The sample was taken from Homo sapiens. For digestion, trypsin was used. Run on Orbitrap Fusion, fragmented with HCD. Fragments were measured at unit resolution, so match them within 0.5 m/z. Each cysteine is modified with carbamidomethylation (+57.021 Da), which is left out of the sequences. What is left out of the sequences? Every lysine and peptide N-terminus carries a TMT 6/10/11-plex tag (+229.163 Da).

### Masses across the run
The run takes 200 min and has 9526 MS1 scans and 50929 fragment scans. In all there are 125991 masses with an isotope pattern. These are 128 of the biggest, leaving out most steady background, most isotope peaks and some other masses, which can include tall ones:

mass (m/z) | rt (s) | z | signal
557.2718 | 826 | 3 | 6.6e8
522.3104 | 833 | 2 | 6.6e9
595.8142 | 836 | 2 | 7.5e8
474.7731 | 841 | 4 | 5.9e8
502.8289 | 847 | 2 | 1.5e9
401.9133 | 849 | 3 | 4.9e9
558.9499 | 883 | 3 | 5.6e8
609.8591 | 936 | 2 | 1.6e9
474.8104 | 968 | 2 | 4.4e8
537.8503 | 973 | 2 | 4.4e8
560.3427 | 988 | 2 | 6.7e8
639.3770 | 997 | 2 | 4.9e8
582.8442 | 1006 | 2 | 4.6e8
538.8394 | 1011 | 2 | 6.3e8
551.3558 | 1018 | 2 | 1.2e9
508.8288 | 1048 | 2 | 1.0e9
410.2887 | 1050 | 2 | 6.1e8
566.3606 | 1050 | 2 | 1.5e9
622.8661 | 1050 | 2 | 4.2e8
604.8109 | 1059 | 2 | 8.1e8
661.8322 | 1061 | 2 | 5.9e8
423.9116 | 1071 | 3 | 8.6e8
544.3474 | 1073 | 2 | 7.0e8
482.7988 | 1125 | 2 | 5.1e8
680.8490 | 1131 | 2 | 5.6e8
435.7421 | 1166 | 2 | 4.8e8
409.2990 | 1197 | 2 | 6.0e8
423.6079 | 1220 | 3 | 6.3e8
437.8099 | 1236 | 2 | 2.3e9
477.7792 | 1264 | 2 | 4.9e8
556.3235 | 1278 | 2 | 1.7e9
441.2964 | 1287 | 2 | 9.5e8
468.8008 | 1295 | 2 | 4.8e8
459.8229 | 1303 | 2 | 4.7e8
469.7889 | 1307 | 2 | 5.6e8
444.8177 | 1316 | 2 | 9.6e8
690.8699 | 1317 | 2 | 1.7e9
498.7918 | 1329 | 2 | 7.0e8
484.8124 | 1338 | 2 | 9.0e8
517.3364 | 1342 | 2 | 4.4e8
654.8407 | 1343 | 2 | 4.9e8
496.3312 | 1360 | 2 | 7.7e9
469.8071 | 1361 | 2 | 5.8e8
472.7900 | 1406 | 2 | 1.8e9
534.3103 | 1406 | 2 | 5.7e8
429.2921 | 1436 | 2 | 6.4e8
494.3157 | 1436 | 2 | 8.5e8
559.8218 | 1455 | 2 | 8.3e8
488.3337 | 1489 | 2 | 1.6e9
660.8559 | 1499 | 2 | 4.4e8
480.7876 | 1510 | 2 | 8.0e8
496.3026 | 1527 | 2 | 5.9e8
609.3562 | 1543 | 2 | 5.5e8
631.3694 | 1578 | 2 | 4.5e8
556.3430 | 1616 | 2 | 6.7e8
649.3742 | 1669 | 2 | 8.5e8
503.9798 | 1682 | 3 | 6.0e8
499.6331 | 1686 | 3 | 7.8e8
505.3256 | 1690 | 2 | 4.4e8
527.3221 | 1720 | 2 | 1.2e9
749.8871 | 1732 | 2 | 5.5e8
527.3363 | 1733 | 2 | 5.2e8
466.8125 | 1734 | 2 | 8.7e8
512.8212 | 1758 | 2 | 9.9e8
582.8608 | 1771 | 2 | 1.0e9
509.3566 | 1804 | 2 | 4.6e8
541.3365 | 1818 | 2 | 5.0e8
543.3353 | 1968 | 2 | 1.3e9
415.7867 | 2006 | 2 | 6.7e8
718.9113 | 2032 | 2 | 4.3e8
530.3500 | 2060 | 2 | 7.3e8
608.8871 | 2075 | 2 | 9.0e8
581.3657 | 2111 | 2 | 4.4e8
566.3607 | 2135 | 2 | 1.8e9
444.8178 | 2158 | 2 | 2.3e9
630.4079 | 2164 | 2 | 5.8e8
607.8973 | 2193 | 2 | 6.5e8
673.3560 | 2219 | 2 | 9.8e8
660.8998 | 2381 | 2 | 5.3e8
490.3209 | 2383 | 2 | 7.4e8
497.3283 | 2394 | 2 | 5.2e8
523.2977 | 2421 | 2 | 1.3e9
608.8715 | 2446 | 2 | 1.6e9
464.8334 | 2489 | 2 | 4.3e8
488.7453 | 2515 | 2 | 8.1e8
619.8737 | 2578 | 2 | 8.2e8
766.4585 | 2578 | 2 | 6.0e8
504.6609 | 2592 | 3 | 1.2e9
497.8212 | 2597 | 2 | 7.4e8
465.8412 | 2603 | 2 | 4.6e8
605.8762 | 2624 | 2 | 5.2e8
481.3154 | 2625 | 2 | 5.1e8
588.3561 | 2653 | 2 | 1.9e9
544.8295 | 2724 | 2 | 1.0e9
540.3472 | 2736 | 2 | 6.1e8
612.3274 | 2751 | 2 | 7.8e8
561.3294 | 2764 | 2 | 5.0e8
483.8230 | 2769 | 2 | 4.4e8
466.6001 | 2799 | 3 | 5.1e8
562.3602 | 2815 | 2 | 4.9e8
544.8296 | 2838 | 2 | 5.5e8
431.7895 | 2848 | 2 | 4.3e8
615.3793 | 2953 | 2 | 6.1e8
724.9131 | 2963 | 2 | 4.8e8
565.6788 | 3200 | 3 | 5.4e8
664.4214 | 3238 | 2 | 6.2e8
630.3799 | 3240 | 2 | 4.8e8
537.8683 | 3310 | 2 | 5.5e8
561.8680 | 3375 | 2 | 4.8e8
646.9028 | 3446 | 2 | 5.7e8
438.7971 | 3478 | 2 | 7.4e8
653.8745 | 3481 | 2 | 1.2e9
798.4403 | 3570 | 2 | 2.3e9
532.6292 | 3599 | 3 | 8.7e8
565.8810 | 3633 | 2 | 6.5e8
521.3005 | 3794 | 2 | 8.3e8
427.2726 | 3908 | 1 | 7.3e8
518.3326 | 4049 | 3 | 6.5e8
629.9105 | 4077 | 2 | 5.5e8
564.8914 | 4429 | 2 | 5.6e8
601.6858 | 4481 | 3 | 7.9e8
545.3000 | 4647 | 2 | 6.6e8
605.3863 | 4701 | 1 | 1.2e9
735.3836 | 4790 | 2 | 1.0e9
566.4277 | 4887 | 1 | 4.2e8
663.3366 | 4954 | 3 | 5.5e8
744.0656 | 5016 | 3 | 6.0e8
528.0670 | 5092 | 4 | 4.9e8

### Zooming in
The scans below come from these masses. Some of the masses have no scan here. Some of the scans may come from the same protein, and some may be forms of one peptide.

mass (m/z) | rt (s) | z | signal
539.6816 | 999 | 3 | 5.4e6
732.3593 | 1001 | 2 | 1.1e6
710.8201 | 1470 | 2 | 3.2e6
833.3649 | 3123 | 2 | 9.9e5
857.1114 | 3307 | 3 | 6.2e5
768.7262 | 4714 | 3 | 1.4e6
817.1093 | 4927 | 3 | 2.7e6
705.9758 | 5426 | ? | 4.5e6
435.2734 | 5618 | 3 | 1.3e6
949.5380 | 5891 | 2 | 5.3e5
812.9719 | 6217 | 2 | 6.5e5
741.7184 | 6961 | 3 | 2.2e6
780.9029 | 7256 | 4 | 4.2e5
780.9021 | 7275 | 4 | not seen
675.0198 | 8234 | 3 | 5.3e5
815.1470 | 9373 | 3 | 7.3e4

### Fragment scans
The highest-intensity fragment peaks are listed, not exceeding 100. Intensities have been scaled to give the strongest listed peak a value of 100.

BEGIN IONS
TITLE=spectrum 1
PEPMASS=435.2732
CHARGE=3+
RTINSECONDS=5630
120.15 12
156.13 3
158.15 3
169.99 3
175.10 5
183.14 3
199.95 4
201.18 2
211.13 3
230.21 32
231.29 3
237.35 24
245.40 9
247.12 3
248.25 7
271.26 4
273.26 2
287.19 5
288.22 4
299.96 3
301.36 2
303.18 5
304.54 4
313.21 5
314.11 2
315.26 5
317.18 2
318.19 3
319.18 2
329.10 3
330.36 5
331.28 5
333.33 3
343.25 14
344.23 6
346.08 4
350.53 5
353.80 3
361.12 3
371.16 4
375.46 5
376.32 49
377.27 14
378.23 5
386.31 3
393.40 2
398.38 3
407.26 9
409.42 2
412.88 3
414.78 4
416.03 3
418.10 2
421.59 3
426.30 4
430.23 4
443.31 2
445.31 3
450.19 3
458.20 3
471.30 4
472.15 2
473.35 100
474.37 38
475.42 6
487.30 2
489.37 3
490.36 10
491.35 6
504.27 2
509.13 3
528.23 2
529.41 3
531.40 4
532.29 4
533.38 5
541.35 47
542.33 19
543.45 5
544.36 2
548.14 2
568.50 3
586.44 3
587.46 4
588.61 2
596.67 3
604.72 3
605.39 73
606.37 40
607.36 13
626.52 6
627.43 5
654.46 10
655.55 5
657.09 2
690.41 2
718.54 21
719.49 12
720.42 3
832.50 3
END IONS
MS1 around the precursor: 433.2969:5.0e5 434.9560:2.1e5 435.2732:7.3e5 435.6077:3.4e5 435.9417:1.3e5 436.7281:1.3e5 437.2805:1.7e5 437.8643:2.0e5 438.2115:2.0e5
Interpretation: LM[Oxidation]DLLPK
Posterior probability: 90%
Alternatives: IM[Oxidation]DLLPK (confidence 5%)
The I/L forms fit the peaks equally well.
Source protein: Cleavage and polyadenylation specificity factor subunit 6 (CPSF6, Q16630) (or a close relative)
Marked peaks under the best match: 237.35 y2^2; 315.26 a1; 343.25 b1; 376.32 y1; 377.27 y1 isotope; 407.26 b5-18^2; 473.35 y2; 474.37 y2 isotope; 490.36 b2; 586.44 y3; 605.39 b3; 718.54 b4; 719.49 b4 isotope

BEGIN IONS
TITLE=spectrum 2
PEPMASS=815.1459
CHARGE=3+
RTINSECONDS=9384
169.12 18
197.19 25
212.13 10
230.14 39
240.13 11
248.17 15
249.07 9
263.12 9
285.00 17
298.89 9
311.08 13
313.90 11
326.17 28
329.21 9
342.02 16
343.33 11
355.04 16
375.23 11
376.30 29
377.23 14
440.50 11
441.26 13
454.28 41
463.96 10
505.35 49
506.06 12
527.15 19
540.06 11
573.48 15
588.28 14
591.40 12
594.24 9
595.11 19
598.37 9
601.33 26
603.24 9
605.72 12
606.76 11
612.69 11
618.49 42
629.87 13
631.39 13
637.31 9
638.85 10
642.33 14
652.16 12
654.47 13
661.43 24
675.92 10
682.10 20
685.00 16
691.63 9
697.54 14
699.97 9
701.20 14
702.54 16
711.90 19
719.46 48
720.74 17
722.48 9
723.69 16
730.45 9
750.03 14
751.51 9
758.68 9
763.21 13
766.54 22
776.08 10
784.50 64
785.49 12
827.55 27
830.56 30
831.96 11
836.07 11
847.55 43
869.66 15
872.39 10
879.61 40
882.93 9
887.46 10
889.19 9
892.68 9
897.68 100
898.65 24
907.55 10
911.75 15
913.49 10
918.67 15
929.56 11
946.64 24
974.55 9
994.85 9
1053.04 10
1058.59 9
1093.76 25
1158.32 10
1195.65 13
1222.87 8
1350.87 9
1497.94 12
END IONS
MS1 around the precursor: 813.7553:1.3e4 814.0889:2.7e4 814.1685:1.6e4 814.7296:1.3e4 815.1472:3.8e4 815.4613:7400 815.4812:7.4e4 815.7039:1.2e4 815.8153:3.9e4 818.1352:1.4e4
Interpretation: PLLSGSIPVEQFVQTLEK
Posterior probability: 99%
Source protein: Integrator complex subunit 9 (INTS9, Q9NV88)
Marked peaks: 376.30 y1; 505.35 y2; 618.49 y3; 675.92 y9^2 or b11^2; 697.54 b5; 719.46 y4; 766.54 b6-18; 784.50 b6; 785.49 b6 isotope; 830.56 y12^2 or y5-17; 847.55 y5; 869.66 a7; 879.61 b7-18; 897.68 b7; 898.65 b7 isotope; 913.49 b15^2; 929.56 y6-17; 946.64 y6; 1093.76 b9 or y7; 1222.87 b10; 1350.87 b11 or y9; 1497.94 b12

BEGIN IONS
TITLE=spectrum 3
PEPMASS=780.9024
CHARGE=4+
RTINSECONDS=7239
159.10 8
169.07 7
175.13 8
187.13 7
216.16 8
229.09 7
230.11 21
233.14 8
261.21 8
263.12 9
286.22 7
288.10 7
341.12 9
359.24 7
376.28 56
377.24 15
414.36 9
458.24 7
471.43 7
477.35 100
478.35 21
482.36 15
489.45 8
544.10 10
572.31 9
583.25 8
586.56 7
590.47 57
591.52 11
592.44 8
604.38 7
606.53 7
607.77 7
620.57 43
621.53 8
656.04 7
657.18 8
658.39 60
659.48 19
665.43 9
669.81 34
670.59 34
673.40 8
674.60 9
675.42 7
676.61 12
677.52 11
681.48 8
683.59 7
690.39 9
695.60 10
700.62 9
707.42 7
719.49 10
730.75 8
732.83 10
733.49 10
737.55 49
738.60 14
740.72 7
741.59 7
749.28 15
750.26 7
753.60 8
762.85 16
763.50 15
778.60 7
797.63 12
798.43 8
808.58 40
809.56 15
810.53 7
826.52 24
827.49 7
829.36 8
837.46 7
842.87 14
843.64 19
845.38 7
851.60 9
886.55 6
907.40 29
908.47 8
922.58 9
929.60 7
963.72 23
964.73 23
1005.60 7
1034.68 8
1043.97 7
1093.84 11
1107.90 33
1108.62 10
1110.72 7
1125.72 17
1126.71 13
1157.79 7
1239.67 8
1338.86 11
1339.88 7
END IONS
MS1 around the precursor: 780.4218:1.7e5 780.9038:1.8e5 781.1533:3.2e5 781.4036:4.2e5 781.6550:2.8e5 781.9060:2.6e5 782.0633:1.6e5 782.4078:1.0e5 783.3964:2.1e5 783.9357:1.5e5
Interpretation: ALEDPAHFEVWCQNTGEVAFLTK
Posterior probability: 99%
Source protein: Probable proline--tRNA ligase, mitochondrial (PARS2, Q7L3T8)
Marked peaks: 159.10 imm(W); 376.28 y1; 377.24 y1 isotope; 414.36 b2; 477.35 y2; 478.35 y2 isotope; 482.36 b7^2; 590.47 y3; 591.52 y3 isotope; 620.57 b9^2; 658.39 b4; 659.48 b4 isotope; 669.81 b10^2; 737.55 y4; 738.60 y4 isotope; 762.85 b11^2; 808.58 y5; 809.56 y5 isotope; 826.52 b6; 827.49 b6 isotope; 842.87 b12^2; 1093.84 y8; 1107.90 b17^2; 1110.72 b8; 1239.67 b9; 1338.86 b10; 1339.88 b10 isotope

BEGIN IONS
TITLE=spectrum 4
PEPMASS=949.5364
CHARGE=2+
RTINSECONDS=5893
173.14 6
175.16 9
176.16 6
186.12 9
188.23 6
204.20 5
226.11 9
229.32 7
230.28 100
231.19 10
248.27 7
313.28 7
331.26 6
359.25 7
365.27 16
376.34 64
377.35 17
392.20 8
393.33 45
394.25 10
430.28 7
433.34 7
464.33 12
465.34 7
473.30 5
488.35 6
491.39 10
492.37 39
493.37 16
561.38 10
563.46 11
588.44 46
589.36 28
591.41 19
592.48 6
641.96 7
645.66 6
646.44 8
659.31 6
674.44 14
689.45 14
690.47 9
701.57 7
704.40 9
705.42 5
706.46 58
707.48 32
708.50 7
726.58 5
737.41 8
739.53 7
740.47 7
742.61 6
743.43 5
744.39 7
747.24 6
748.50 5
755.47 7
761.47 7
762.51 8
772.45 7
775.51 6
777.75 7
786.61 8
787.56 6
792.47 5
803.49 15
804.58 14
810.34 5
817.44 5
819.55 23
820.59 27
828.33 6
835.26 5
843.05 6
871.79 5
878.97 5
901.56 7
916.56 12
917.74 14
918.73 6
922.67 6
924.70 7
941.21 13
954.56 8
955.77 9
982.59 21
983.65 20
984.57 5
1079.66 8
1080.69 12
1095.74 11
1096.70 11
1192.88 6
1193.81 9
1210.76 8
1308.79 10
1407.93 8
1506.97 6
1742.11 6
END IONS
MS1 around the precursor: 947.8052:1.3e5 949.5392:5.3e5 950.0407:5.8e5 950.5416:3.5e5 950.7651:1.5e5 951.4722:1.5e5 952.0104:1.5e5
Interpretation: YVVDLYLNTPDK
Posterior probability: 99%
Source protein: Ankyrin repeat and LEM domain-containing protein 2 (ANKLE2, Q86XL3)
Marked peaks: 359.25 y1-17; 365.27 a1; 376.34 y1; 377.35 y1 isotope; 393.33 b1; 394.25 b1 isotope; 464.33 a2; 473.30 y2-18; 491.39 y2; 492.37 b2; 493.37 b2 isotope; 563.46 a3; 588.44 y3; 591.41 b3; 592.48 b3 isotope; 689.45 y4; 706.46 b4; 707.48 b4 isotope; 803.49 y5; 819.55 b5; 916.56 y6; 954.56 a6; 982.59 b6; 1079.66 y7; 1095.74 b7; 1407.93 b10

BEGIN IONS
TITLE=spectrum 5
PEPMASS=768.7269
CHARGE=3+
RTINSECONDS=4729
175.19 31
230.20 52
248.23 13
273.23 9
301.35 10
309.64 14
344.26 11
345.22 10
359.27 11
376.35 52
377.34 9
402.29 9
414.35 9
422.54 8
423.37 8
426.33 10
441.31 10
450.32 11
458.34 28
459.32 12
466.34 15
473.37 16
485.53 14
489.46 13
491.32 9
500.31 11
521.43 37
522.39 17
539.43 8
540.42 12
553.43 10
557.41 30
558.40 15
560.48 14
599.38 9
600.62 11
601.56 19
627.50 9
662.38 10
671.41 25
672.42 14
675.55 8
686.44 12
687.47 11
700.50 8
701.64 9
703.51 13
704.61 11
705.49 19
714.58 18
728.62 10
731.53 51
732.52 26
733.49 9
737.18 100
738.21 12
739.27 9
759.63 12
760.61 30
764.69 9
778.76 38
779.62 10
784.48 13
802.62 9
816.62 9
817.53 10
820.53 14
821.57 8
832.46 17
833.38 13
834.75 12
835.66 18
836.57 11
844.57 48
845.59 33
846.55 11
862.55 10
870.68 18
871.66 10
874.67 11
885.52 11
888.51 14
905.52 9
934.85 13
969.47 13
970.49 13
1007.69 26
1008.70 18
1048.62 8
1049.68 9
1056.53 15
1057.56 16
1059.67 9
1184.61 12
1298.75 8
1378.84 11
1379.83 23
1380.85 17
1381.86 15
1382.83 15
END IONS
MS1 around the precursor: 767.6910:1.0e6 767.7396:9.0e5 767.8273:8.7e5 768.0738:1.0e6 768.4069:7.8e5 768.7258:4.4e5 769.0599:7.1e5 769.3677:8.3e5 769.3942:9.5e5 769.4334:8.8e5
Interpretation: GYAPLLYLQSHCDVPADR
Posterior probability: 99%
Source protein: GDP-fucose protein O-fucosyltransferase 4 (FUT11, Q495W5)
Marked peaks: 175.19 y1; 273.23 y2-17; 344.26 y3-17; 441.31 y4-17; 450.32 b2; 458.34 y4; 459.32 y4 isotope; 521.43 b3; 522.39 b3 isotope; 539.43 y5-18; 557.41 y5; 558.40 y5 isotope; 672.42 y6; 703.51 a5; 731.53 b5; 732.52 b5 isotope; 737.18 b11^2; 816.62 a6; 832.46 y7; 844.57 b6; 845.59 b6 isotope; 874.67 b13^2; 969.47 y8; 1007.69 b7; 1008.70 b7 isotope; 1056.53 y9; 1184.61 y10

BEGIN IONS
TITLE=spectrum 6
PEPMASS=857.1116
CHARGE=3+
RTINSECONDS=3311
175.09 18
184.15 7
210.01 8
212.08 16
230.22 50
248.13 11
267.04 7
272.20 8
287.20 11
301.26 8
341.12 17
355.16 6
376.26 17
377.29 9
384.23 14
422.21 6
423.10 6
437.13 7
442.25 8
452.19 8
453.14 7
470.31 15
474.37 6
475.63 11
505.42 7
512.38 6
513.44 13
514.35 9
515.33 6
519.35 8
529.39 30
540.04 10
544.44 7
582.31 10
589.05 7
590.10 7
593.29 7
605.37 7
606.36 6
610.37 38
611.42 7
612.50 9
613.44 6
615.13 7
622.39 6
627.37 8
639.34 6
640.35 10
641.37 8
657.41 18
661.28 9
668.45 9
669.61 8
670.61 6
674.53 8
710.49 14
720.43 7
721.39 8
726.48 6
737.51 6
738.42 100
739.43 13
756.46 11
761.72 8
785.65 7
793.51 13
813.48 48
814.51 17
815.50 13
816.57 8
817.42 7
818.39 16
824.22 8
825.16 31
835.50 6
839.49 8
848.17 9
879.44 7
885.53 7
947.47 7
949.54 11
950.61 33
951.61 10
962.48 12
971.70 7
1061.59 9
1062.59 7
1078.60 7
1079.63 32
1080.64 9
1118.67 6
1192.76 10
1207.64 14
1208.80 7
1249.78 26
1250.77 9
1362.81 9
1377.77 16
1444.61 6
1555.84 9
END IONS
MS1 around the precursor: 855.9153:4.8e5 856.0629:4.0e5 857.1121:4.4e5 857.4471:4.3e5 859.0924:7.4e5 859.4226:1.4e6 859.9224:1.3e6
Interpretation: GPPEQPNEELGIEHGVQPLGSR
Posterior probability: 99%
Source protein: Cadherin EGF LAG seven-pass G-type receptor 3 (CELSR3, Q9NYQ7)
Marked peaks: 175.09 y1; 287.20 b1; 301.26 y3-18; 384.23 b2; 512.38 y5-17; 529.39 y5; 610.37 b4; 611.42 b4 isotope; 639.34 y6-18; 640.35 y6-17; 657.41 y6; 710.49 a5; 720.43 b5-18; 721.39 b5-17; 738.42 b5; 756.46 y7; 813.48 y8; 814.51 y8 isotope; 818.39 b6-17; 835.50 b6; 949.54 b7; 950.61 y9; 951.61 y9 isotope; 1061.59 b8-17 or y10-18; 1078.60 b8; 1079.63 y10; 1080.64 y10 isotope; 1192.76 y11; 1207.64 b9; 1208.80 b9 isotope; 1249.78 y12; 1250.77 y12 isotope; 1362.81 y13; 1377.77 b11

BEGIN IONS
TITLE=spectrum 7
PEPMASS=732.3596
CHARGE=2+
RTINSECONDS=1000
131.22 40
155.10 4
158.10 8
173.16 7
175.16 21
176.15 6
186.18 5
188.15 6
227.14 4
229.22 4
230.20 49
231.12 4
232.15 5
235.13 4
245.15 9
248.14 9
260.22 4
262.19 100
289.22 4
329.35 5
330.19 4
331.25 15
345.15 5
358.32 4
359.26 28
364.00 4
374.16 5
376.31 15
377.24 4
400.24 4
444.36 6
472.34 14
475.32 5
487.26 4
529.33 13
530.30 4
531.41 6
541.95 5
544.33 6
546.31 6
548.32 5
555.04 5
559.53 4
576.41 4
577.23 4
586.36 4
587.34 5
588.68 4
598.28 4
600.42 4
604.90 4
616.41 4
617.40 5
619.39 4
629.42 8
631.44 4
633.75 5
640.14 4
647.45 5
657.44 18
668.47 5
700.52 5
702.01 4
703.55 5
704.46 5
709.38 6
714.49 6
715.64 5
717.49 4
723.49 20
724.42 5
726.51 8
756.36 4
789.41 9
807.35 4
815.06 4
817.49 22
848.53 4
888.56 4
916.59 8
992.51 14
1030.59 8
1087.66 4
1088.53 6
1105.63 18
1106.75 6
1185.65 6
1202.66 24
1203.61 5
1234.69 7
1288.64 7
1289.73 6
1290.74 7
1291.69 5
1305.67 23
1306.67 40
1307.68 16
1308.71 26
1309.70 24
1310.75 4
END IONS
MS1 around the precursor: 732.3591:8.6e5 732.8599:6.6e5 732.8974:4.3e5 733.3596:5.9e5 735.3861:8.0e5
Interpretation: ELGQCVNGDSR
Posterior probability: 99%
Source protein: Pleckstrin homology domain-containing family A member 7 (PLEKHA7, Q6IQ23)
Marked peaks: 158.10 y1-17; 175.16 y1; 245.15 y2-17; 262.19 y2; 331.25 a1; 359.26 b1; 377.24 y3; 444.36 a2; 472.34 b2; 529.33 b3; 548.32 y5; 647.45 y6; 657.44 b4; 723.49 parent-18^2; 789.41 y7-18; 807.35 y7; 817.49 b5; 888.56 a6; 916.59 b6; 992.51 y9; 1030.59 b7; 1088.53 y10-17; 1105.63 y10; 1106.75 y10 isotope; 1185.65 b9-17; 1202.66 b9; 1203.61 b9 isotope

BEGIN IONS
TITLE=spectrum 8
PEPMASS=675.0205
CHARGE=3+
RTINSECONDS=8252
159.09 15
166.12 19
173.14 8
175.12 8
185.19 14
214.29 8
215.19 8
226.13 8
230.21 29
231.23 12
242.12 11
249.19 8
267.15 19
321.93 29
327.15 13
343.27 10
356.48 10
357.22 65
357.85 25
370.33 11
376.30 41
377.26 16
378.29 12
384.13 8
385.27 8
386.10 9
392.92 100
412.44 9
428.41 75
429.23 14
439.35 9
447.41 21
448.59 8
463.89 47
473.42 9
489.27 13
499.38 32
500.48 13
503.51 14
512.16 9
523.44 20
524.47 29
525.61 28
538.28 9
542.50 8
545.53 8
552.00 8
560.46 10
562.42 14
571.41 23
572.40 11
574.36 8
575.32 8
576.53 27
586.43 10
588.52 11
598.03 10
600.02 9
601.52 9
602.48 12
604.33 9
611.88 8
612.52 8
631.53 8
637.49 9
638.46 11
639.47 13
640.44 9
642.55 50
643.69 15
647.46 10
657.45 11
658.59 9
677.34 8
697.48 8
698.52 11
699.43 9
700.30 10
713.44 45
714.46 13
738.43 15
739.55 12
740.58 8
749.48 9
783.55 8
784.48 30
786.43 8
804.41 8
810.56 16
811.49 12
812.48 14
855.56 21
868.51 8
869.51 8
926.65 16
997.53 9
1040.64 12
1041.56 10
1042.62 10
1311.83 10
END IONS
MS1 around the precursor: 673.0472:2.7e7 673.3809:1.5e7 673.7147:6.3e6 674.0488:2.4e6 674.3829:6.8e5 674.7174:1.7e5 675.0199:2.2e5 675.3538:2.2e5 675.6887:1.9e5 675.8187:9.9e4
Interpretation: QAAAAAAAAAATAAWTGTTF
Posterior probability: 99%
Source protein: Zinc finger RNA-binding protein (ZFR, Q96KR1)
Marked peaks: 159.09 imm(W); 166.12 y1; 249.19 y2-18; 267.15 y2; 392.92 b7^2; 428.41 b8^2; 463.89 b9^2; 499.38 b10^2; 571.41 b4; 572.40 b4 isotope; 642.55 b5; 643.69 b5 isotope; 713.44 b6; 714.46 b6 isotope; 749.48 b15^2; 784.48 b7; 855.56 b8; 926.65 b9; 997.53 b10; 1311.83 b14

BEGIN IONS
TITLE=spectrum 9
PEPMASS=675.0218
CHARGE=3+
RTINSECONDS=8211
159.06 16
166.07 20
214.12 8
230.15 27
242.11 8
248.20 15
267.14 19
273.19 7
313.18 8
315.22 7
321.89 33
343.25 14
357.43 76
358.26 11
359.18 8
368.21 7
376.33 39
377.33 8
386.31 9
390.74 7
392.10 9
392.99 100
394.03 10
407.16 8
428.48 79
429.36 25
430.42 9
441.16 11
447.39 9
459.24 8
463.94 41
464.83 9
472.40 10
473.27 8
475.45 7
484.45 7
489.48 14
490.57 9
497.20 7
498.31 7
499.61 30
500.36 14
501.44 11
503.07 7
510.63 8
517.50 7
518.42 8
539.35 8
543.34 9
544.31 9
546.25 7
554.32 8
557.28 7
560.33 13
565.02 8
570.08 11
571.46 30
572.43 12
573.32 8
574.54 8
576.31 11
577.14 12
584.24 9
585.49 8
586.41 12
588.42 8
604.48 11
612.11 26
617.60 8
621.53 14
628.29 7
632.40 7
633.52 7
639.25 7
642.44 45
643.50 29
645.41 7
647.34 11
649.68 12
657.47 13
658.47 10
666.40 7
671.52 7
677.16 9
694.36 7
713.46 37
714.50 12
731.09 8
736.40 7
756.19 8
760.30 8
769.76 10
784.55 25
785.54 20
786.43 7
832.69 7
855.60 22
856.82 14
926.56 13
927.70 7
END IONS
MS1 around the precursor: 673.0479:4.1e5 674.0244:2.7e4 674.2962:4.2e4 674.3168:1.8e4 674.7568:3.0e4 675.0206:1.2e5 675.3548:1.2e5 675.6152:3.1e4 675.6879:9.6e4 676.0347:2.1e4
Same precursor as scan 8. Recurring here: that scan's b7^2, b8, b8^2, b9, b9^2, b10^2, y1 and y2.
Interpretation: QAAAAAAAAAATAAWTGTTF
Posterior probability: 99%
Source protein: Zinc finger RNA-binding protein (ZFR, Q96KR1)
Marked peaks: 159.06 imm(W); 166.07 y1; 267.14 y2; 321.89 b5^2; 357.43 b6^2; 368.21 y3; 392.99 b7^2; 428.48 b8^2; 463.94 b9^2; 472.40 a3; 499.61 b10^2; 500.36 b3; 554.32 b4-17; 571.46 b4; 572.43 b4 isotope; 642.44 b5; 694.36 y6-18; 713.46 b6; 714.50 b6 isotope; 784.55 b7; 855.60 b8; 926.56 b9; 927.70 b9 isotope

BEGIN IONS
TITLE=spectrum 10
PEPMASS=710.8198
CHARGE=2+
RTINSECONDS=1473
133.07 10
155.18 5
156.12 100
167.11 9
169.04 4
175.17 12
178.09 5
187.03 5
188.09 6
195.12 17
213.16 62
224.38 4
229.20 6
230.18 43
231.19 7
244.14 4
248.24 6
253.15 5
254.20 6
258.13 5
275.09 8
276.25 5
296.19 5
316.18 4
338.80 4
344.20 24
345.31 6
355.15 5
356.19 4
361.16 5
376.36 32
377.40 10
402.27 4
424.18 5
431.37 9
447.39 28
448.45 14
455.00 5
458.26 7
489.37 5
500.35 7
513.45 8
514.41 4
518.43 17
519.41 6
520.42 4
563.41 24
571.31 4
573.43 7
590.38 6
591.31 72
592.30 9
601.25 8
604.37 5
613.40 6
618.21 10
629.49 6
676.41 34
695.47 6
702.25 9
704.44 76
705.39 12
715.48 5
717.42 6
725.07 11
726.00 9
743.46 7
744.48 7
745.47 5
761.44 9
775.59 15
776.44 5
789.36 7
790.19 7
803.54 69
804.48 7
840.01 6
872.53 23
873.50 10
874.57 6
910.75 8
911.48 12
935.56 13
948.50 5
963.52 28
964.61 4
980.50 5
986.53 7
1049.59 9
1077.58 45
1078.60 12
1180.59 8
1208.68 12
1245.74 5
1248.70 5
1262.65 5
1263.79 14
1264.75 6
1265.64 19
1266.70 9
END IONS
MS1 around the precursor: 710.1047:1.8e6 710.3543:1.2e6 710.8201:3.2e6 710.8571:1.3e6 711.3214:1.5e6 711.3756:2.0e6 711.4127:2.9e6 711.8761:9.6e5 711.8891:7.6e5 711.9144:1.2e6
Interpretation: NSCIVCNMGH
Posterior probability: 99%
Source protein: S-adenosylhomocysteine hydrolase-like protein 1 (AHCYL1, O43865) (or a close relative)
Marked peaks: 156.12 y1; 195.12 y2-18; 213.16 y2; 344.20 y3 or b1; 431.37 b2; 458.26 y4; 563.41 a3; 573.43 b3-18; 591.31 b3; 592.30 b3 isotope; 601.25 y5-17; 618.21 y5; 676.41 a4; 704.44 b4; 705.39 b4 isotope; 717.42 y6; 803.54 b5; 804.48 b5 isotope; 935.56 a6; 963.52 b6; 964.61 b6 isotope; 1049.59 a7; 1077.58 y9 or b7; 1180.59 a8; 1208.68 b8; 1248.70 b9-17; 1265.64 b9; 1266.70 b9 isotope

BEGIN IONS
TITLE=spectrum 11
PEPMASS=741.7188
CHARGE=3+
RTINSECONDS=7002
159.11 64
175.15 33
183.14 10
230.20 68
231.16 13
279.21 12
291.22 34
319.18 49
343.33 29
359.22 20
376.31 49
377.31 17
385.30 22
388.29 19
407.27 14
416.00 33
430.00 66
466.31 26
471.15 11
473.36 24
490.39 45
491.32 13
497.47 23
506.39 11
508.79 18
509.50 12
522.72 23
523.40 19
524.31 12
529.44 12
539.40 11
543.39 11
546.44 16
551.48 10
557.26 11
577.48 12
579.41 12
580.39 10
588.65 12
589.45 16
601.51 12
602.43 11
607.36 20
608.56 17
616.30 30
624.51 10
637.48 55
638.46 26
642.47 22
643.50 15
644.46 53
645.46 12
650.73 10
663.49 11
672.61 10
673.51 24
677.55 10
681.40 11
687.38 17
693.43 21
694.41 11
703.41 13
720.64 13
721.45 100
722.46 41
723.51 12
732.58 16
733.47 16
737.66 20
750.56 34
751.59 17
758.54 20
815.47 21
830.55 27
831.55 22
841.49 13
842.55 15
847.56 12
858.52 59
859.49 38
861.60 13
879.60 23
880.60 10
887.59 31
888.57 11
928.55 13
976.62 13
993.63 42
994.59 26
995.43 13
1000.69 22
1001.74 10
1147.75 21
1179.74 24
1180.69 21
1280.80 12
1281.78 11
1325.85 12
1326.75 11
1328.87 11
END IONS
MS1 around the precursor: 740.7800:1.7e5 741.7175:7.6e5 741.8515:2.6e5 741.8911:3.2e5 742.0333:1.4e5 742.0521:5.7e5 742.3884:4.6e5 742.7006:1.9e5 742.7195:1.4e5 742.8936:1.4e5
Interpretation: EFTNHWWNELFNK
Posterior probability: 99%
Source protein: G patch domain-containing protein 4 (GPATCH4, Q5T3I0)
Marked peaks: 159.11 imm(W); 319.18 y3^2; 359.22 b1; 376.31 y1; 377.31 y1 isotope; 430.00 b5^2; 473.36 y2-17; 490.39 y2; 491.32 y2 isotope; 497.47 y6^2; 506.39 b2; 579.41 a3; 607.36 b3; 637.48 y3; 638.46 y3 isotope; 693.43 a4; 703.41 b4-18; 721.45 b4; 722.46 b4 isotope; 733.47 y4-17; 737.66 b9^2; 750.56 y4; 751.59 y4 isotope; 830.55 a5; 841.49 b5-17; 858.52 b5; 861.60 y5-18; 879.60 y5; 880.60 y5 isotope; 993.63 y6; 994.59 y6 isotope; 1179.74 y7; 1180.69 y7 isotope

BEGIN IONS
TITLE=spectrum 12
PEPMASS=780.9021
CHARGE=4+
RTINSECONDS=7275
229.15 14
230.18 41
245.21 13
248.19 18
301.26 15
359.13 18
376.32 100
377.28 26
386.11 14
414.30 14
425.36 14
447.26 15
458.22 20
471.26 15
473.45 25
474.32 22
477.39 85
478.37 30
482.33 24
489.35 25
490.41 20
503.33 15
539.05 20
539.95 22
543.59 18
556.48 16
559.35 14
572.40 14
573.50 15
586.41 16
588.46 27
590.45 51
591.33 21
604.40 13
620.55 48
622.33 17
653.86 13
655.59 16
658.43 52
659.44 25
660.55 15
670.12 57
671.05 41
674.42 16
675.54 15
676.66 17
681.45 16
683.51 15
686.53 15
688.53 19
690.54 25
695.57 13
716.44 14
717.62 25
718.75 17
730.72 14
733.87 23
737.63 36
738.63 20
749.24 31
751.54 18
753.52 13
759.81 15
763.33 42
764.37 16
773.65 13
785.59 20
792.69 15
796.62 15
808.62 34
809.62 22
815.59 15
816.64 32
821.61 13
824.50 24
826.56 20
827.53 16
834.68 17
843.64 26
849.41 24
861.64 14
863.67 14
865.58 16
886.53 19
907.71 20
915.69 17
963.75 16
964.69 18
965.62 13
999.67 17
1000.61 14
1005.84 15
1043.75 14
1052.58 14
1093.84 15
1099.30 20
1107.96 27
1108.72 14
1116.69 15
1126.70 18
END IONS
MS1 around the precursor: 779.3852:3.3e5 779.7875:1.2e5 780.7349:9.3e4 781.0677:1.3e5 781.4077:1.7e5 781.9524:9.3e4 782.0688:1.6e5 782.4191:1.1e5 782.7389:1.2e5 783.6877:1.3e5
The same precursor as scan 3. Recurring here: that scan's b10^2, b11^2, y1, y2, y3, y4, y5 and y8.
Interpretation: ALEDPAHFEVWCQNTGEVAFLTK
Posterior probability: 99%
Source protein: Probable proline--tRNA ligase, mitochondrial (PARS2, Q7L3T8)
Marked peaks: 301.26 b1; 376.32 y1; 377.28 y1 isotope; 414.30 b2; 477.39 y2; 478.37 y2 isotope; 482.33 b7^2; 590.45 y3; 591.33 y3 isotope; 620.55 b9^2; 658.43 b4; 659.44 b4 isotope; 670.12 b10^2; 737.63 y4; 738.63 y4 isotope; 763.33 b11^2; 808.62 y5; 809.62 y5 isotope; 826.56 b6; 907.71 y6; 1093.84 y8

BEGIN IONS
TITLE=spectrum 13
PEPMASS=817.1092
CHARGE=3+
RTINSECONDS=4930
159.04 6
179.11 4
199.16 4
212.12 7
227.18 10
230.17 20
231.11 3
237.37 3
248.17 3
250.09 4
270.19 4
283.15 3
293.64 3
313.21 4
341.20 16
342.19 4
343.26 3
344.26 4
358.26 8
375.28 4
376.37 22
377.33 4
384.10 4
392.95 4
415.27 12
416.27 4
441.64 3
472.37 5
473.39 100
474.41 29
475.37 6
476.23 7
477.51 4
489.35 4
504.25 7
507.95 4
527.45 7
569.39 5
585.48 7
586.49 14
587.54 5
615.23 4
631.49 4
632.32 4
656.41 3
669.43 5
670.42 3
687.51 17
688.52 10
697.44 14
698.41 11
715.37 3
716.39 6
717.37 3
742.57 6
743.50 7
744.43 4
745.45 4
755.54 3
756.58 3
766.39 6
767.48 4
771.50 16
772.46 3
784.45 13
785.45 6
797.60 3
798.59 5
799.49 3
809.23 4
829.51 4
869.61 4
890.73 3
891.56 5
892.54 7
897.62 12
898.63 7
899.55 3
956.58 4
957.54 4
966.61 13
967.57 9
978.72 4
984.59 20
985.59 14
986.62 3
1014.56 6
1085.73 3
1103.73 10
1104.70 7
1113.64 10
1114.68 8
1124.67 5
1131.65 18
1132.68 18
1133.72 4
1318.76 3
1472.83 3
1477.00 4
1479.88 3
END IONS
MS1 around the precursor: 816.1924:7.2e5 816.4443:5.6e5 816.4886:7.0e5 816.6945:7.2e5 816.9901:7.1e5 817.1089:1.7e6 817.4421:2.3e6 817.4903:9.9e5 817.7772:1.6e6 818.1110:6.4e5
Interpretation: QGPGQSLSFPENYQTLPK
Posterior probability: 99%
Source protein: Pleckstrin homology domain-containing family A member 7 (PLEKHA7, Q6IQ23)
Marked peaks: 358.26 b1; 376.37 y1; 377.33 y1 isotope; 415.27 b2; 416.27 b2 isotope; 473.39 y2; 474.41 y2 isotope; 586.49 y3; 587.54 y3 isotope; 687.51 y4; 688.52 y4 isotope; 697.44 b5; 784.45 b6; 785.45 b6 isotope; 797.60 y5-18; 798.59 y5-17; 799.49 y5-17 isotope; 897.62 b7; 898.63 b7 isotope; 966.61 b8-18; 978.72 y6; 984.59 b8; 985.59 b8 isotope; 1113.64 b9-18; 1114.68 b9-18 isotope; 1131.65 b9; 1318.76 y9

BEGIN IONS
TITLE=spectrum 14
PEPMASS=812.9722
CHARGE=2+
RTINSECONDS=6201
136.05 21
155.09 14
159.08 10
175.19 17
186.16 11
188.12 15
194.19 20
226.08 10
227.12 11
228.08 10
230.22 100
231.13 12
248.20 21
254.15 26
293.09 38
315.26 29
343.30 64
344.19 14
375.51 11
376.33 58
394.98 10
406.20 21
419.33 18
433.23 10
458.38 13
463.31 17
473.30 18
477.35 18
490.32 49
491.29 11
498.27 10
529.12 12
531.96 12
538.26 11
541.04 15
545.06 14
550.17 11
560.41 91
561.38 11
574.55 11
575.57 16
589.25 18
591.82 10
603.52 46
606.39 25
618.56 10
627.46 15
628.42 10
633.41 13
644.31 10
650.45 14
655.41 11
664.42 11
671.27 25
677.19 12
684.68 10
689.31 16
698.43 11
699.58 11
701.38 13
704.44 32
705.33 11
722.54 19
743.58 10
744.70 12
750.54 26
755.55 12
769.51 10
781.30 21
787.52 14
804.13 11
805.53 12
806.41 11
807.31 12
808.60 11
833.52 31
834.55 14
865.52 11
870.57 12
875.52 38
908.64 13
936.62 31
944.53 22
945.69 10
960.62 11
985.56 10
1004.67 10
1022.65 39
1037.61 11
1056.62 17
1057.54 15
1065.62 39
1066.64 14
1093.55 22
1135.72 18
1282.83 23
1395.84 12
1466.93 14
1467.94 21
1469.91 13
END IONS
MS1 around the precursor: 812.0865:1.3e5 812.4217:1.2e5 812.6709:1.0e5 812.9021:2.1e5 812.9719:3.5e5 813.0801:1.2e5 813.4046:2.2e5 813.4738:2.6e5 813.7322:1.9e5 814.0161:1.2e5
Interpretation: LFLFGEEPSK
Posterior probability: 99%
Source protein: Ankyrin repeat and LEM domain-containing protein 2 (ANKLE2, Q86XL3)
Marked peaks: 315.26 a1; 343.30 b1; 376.33 y1; 463.31 y2; 490.32 b2; 491.29 b2 isotope; 560.41 y3; 561.38 y3 isotope; 603.52 b3; 689.31 y4; 722.54 a4; 750.54 b4; 804.13 parent-18^2; 875.52 y6; 908.64 a6; 936.62 b6; 1022.65 y7; 1065.62 b7; 1066.64 b7 isotope; 1135.72 y8; 1282.83 y9

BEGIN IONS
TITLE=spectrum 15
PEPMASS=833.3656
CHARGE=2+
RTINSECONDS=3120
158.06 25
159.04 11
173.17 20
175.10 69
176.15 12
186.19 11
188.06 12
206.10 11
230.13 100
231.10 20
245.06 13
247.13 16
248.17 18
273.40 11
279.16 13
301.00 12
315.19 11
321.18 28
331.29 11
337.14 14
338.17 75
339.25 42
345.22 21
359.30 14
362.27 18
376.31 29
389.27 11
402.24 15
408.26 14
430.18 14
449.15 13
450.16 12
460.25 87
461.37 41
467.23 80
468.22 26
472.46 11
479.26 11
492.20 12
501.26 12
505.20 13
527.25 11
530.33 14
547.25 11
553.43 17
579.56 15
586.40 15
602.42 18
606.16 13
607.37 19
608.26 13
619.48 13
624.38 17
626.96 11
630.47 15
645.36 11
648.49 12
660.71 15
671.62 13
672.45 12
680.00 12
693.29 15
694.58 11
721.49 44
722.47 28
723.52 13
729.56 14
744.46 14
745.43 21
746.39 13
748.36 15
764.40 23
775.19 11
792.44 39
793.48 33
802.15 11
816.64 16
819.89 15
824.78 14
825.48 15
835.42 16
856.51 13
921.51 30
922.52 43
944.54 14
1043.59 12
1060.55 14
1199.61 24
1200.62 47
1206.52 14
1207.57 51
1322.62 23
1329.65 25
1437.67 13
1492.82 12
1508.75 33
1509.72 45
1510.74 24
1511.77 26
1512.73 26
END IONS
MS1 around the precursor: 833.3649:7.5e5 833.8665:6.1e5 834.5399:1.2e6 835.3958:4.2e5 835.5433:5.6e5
Interpretation: DDFNAEYDEYR
Posterior probability: 99%
Source protein: RNA polymerase II elongation factor ELL2 (ELL2, O00472)
Marked peaks: 175.10 y1; 321.18 y2-17; 338.17 y2; 345.22 b1; 460.25 b2; 467.23 y3; 468.22 y3 isotope; 530.33 y8^2; 607.37 b3; 693.29 a4; 721.49 b4; 745.43 y5; 746.39 y5 isotope; 792.44 b5; 921.51 b6; 1199.61 b8; 1206.52 y9

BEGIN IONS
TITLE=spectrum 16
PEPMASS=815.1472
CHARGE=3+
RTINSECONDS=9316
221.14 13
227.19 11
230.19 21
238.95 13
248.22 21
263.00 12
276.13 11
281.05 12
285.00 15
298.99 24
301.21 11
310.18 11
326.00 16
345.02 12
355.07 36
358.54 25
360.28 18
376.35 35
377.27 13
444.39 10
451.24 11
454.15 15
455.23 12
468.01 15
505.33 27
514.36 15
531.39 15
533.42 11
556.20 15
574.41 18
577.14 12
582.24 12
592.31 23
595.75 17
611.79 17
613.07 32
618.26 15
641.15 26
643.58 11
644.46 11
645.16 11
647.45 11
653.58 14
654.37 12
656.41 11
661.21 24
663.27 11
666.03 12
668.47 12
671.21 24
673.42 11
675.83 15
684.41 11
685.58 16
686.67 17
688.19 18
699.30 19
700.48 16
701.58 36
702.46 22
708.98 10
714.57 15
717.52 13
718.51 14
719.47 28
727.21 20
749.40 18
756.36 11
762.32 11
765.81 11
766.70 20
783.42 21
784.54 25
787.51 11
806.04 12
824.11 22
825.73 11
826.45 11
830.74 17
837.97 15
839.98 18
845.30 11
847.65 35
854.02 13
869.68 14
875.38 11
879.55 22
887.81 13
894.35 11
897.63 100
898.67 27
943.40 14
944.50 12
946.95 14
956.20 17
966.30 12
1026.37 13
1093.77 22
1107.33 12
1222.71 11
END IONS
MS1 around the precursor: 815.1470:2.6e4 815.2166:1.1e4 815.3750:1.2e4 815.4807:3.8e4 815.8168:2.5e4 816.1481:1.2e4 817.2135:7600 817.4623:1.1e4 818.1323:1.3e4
Same precursor as scan 2. Shared peaks include scan 2's b6, b7, b10, y1, y2, y4 and y5.
Interpretation: PLLSGSIPVEQFVQTLEK
Posterior probability: 99%
Source protein: Integrator complex subunit 9 (INTS9, Q9NV88)
Marked peaks: 376.35 y1; 505.33 y2; 719.47 y4; 784.54 b6; 830.74 y12^2; 847.65 y5; 897.63 b7; 898.67 b7 isotope; 1093.77 b9 or y7; 1222.71 b10

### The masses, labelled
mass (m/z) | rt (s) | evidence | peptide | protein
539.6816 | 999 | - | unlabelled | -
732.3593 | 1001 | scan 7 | ELGQCVNGDSR | PLEKHA7
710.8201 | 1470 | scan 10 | NSCIVCNMGH | AHCYL1 (or a close relative)
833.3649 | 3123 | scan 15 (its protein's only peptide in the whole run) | DDFNAEYDEYR | ELL2 (rests on one peptide)
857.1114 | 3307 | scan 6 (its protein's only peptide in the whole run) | GPPEQPNEELGIEHGVQPLGSR | CELSR3 (rests on one peptide)
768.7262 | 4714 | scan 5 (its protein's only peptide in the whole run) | GYAPLLYLQSHCDVPADR | FUT11 (rests on one peptide)
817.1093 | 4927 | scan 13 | QGPGQSLSFPENYQTLPK | PLEKHA7
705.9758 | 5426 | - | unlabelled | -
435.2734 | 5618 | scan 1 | LM[Oxidation]DLLPK | CPSF6 (or a close relative)
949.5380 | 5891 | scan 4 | YVVDLYLNTPDK | ANKLE2
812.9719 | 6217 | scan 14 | LFLFGEEPSK | ANKLE2
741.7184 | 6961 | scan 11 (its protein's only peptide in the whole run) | EFTNHWWNELFNK | GPATCH4 (rests on one peptide)
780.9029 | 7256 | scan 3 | ALEDPAHFEVWCQNTGEVAFLTK | PARS2
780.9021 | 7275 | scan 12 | ALEDPAHFEVWCQNTGEVAFLTK | PARS2
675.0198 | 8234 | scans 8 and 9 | QAAAAAAAAAATAAWTGTTF | ZFR
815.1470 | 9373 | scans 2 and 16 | PLLSGSIPVEQFVQTLEK | INTS9

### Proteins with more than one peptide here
- Scans 4 and 14: 2 peptides of Ankyrin repeat and LEM domain-containing protein 2 (ANKLE2, Q86XL3). These scans cover residues 398-409 and 824-833 of its 938 residues.
- Scans 7 and 13: 2 peptides of Pleckstrin homology domain-containing family A member 7 (PLEKHA7, Q6IQ23). These scans cover residues 458-475 and 968-978 of its 1121 residues.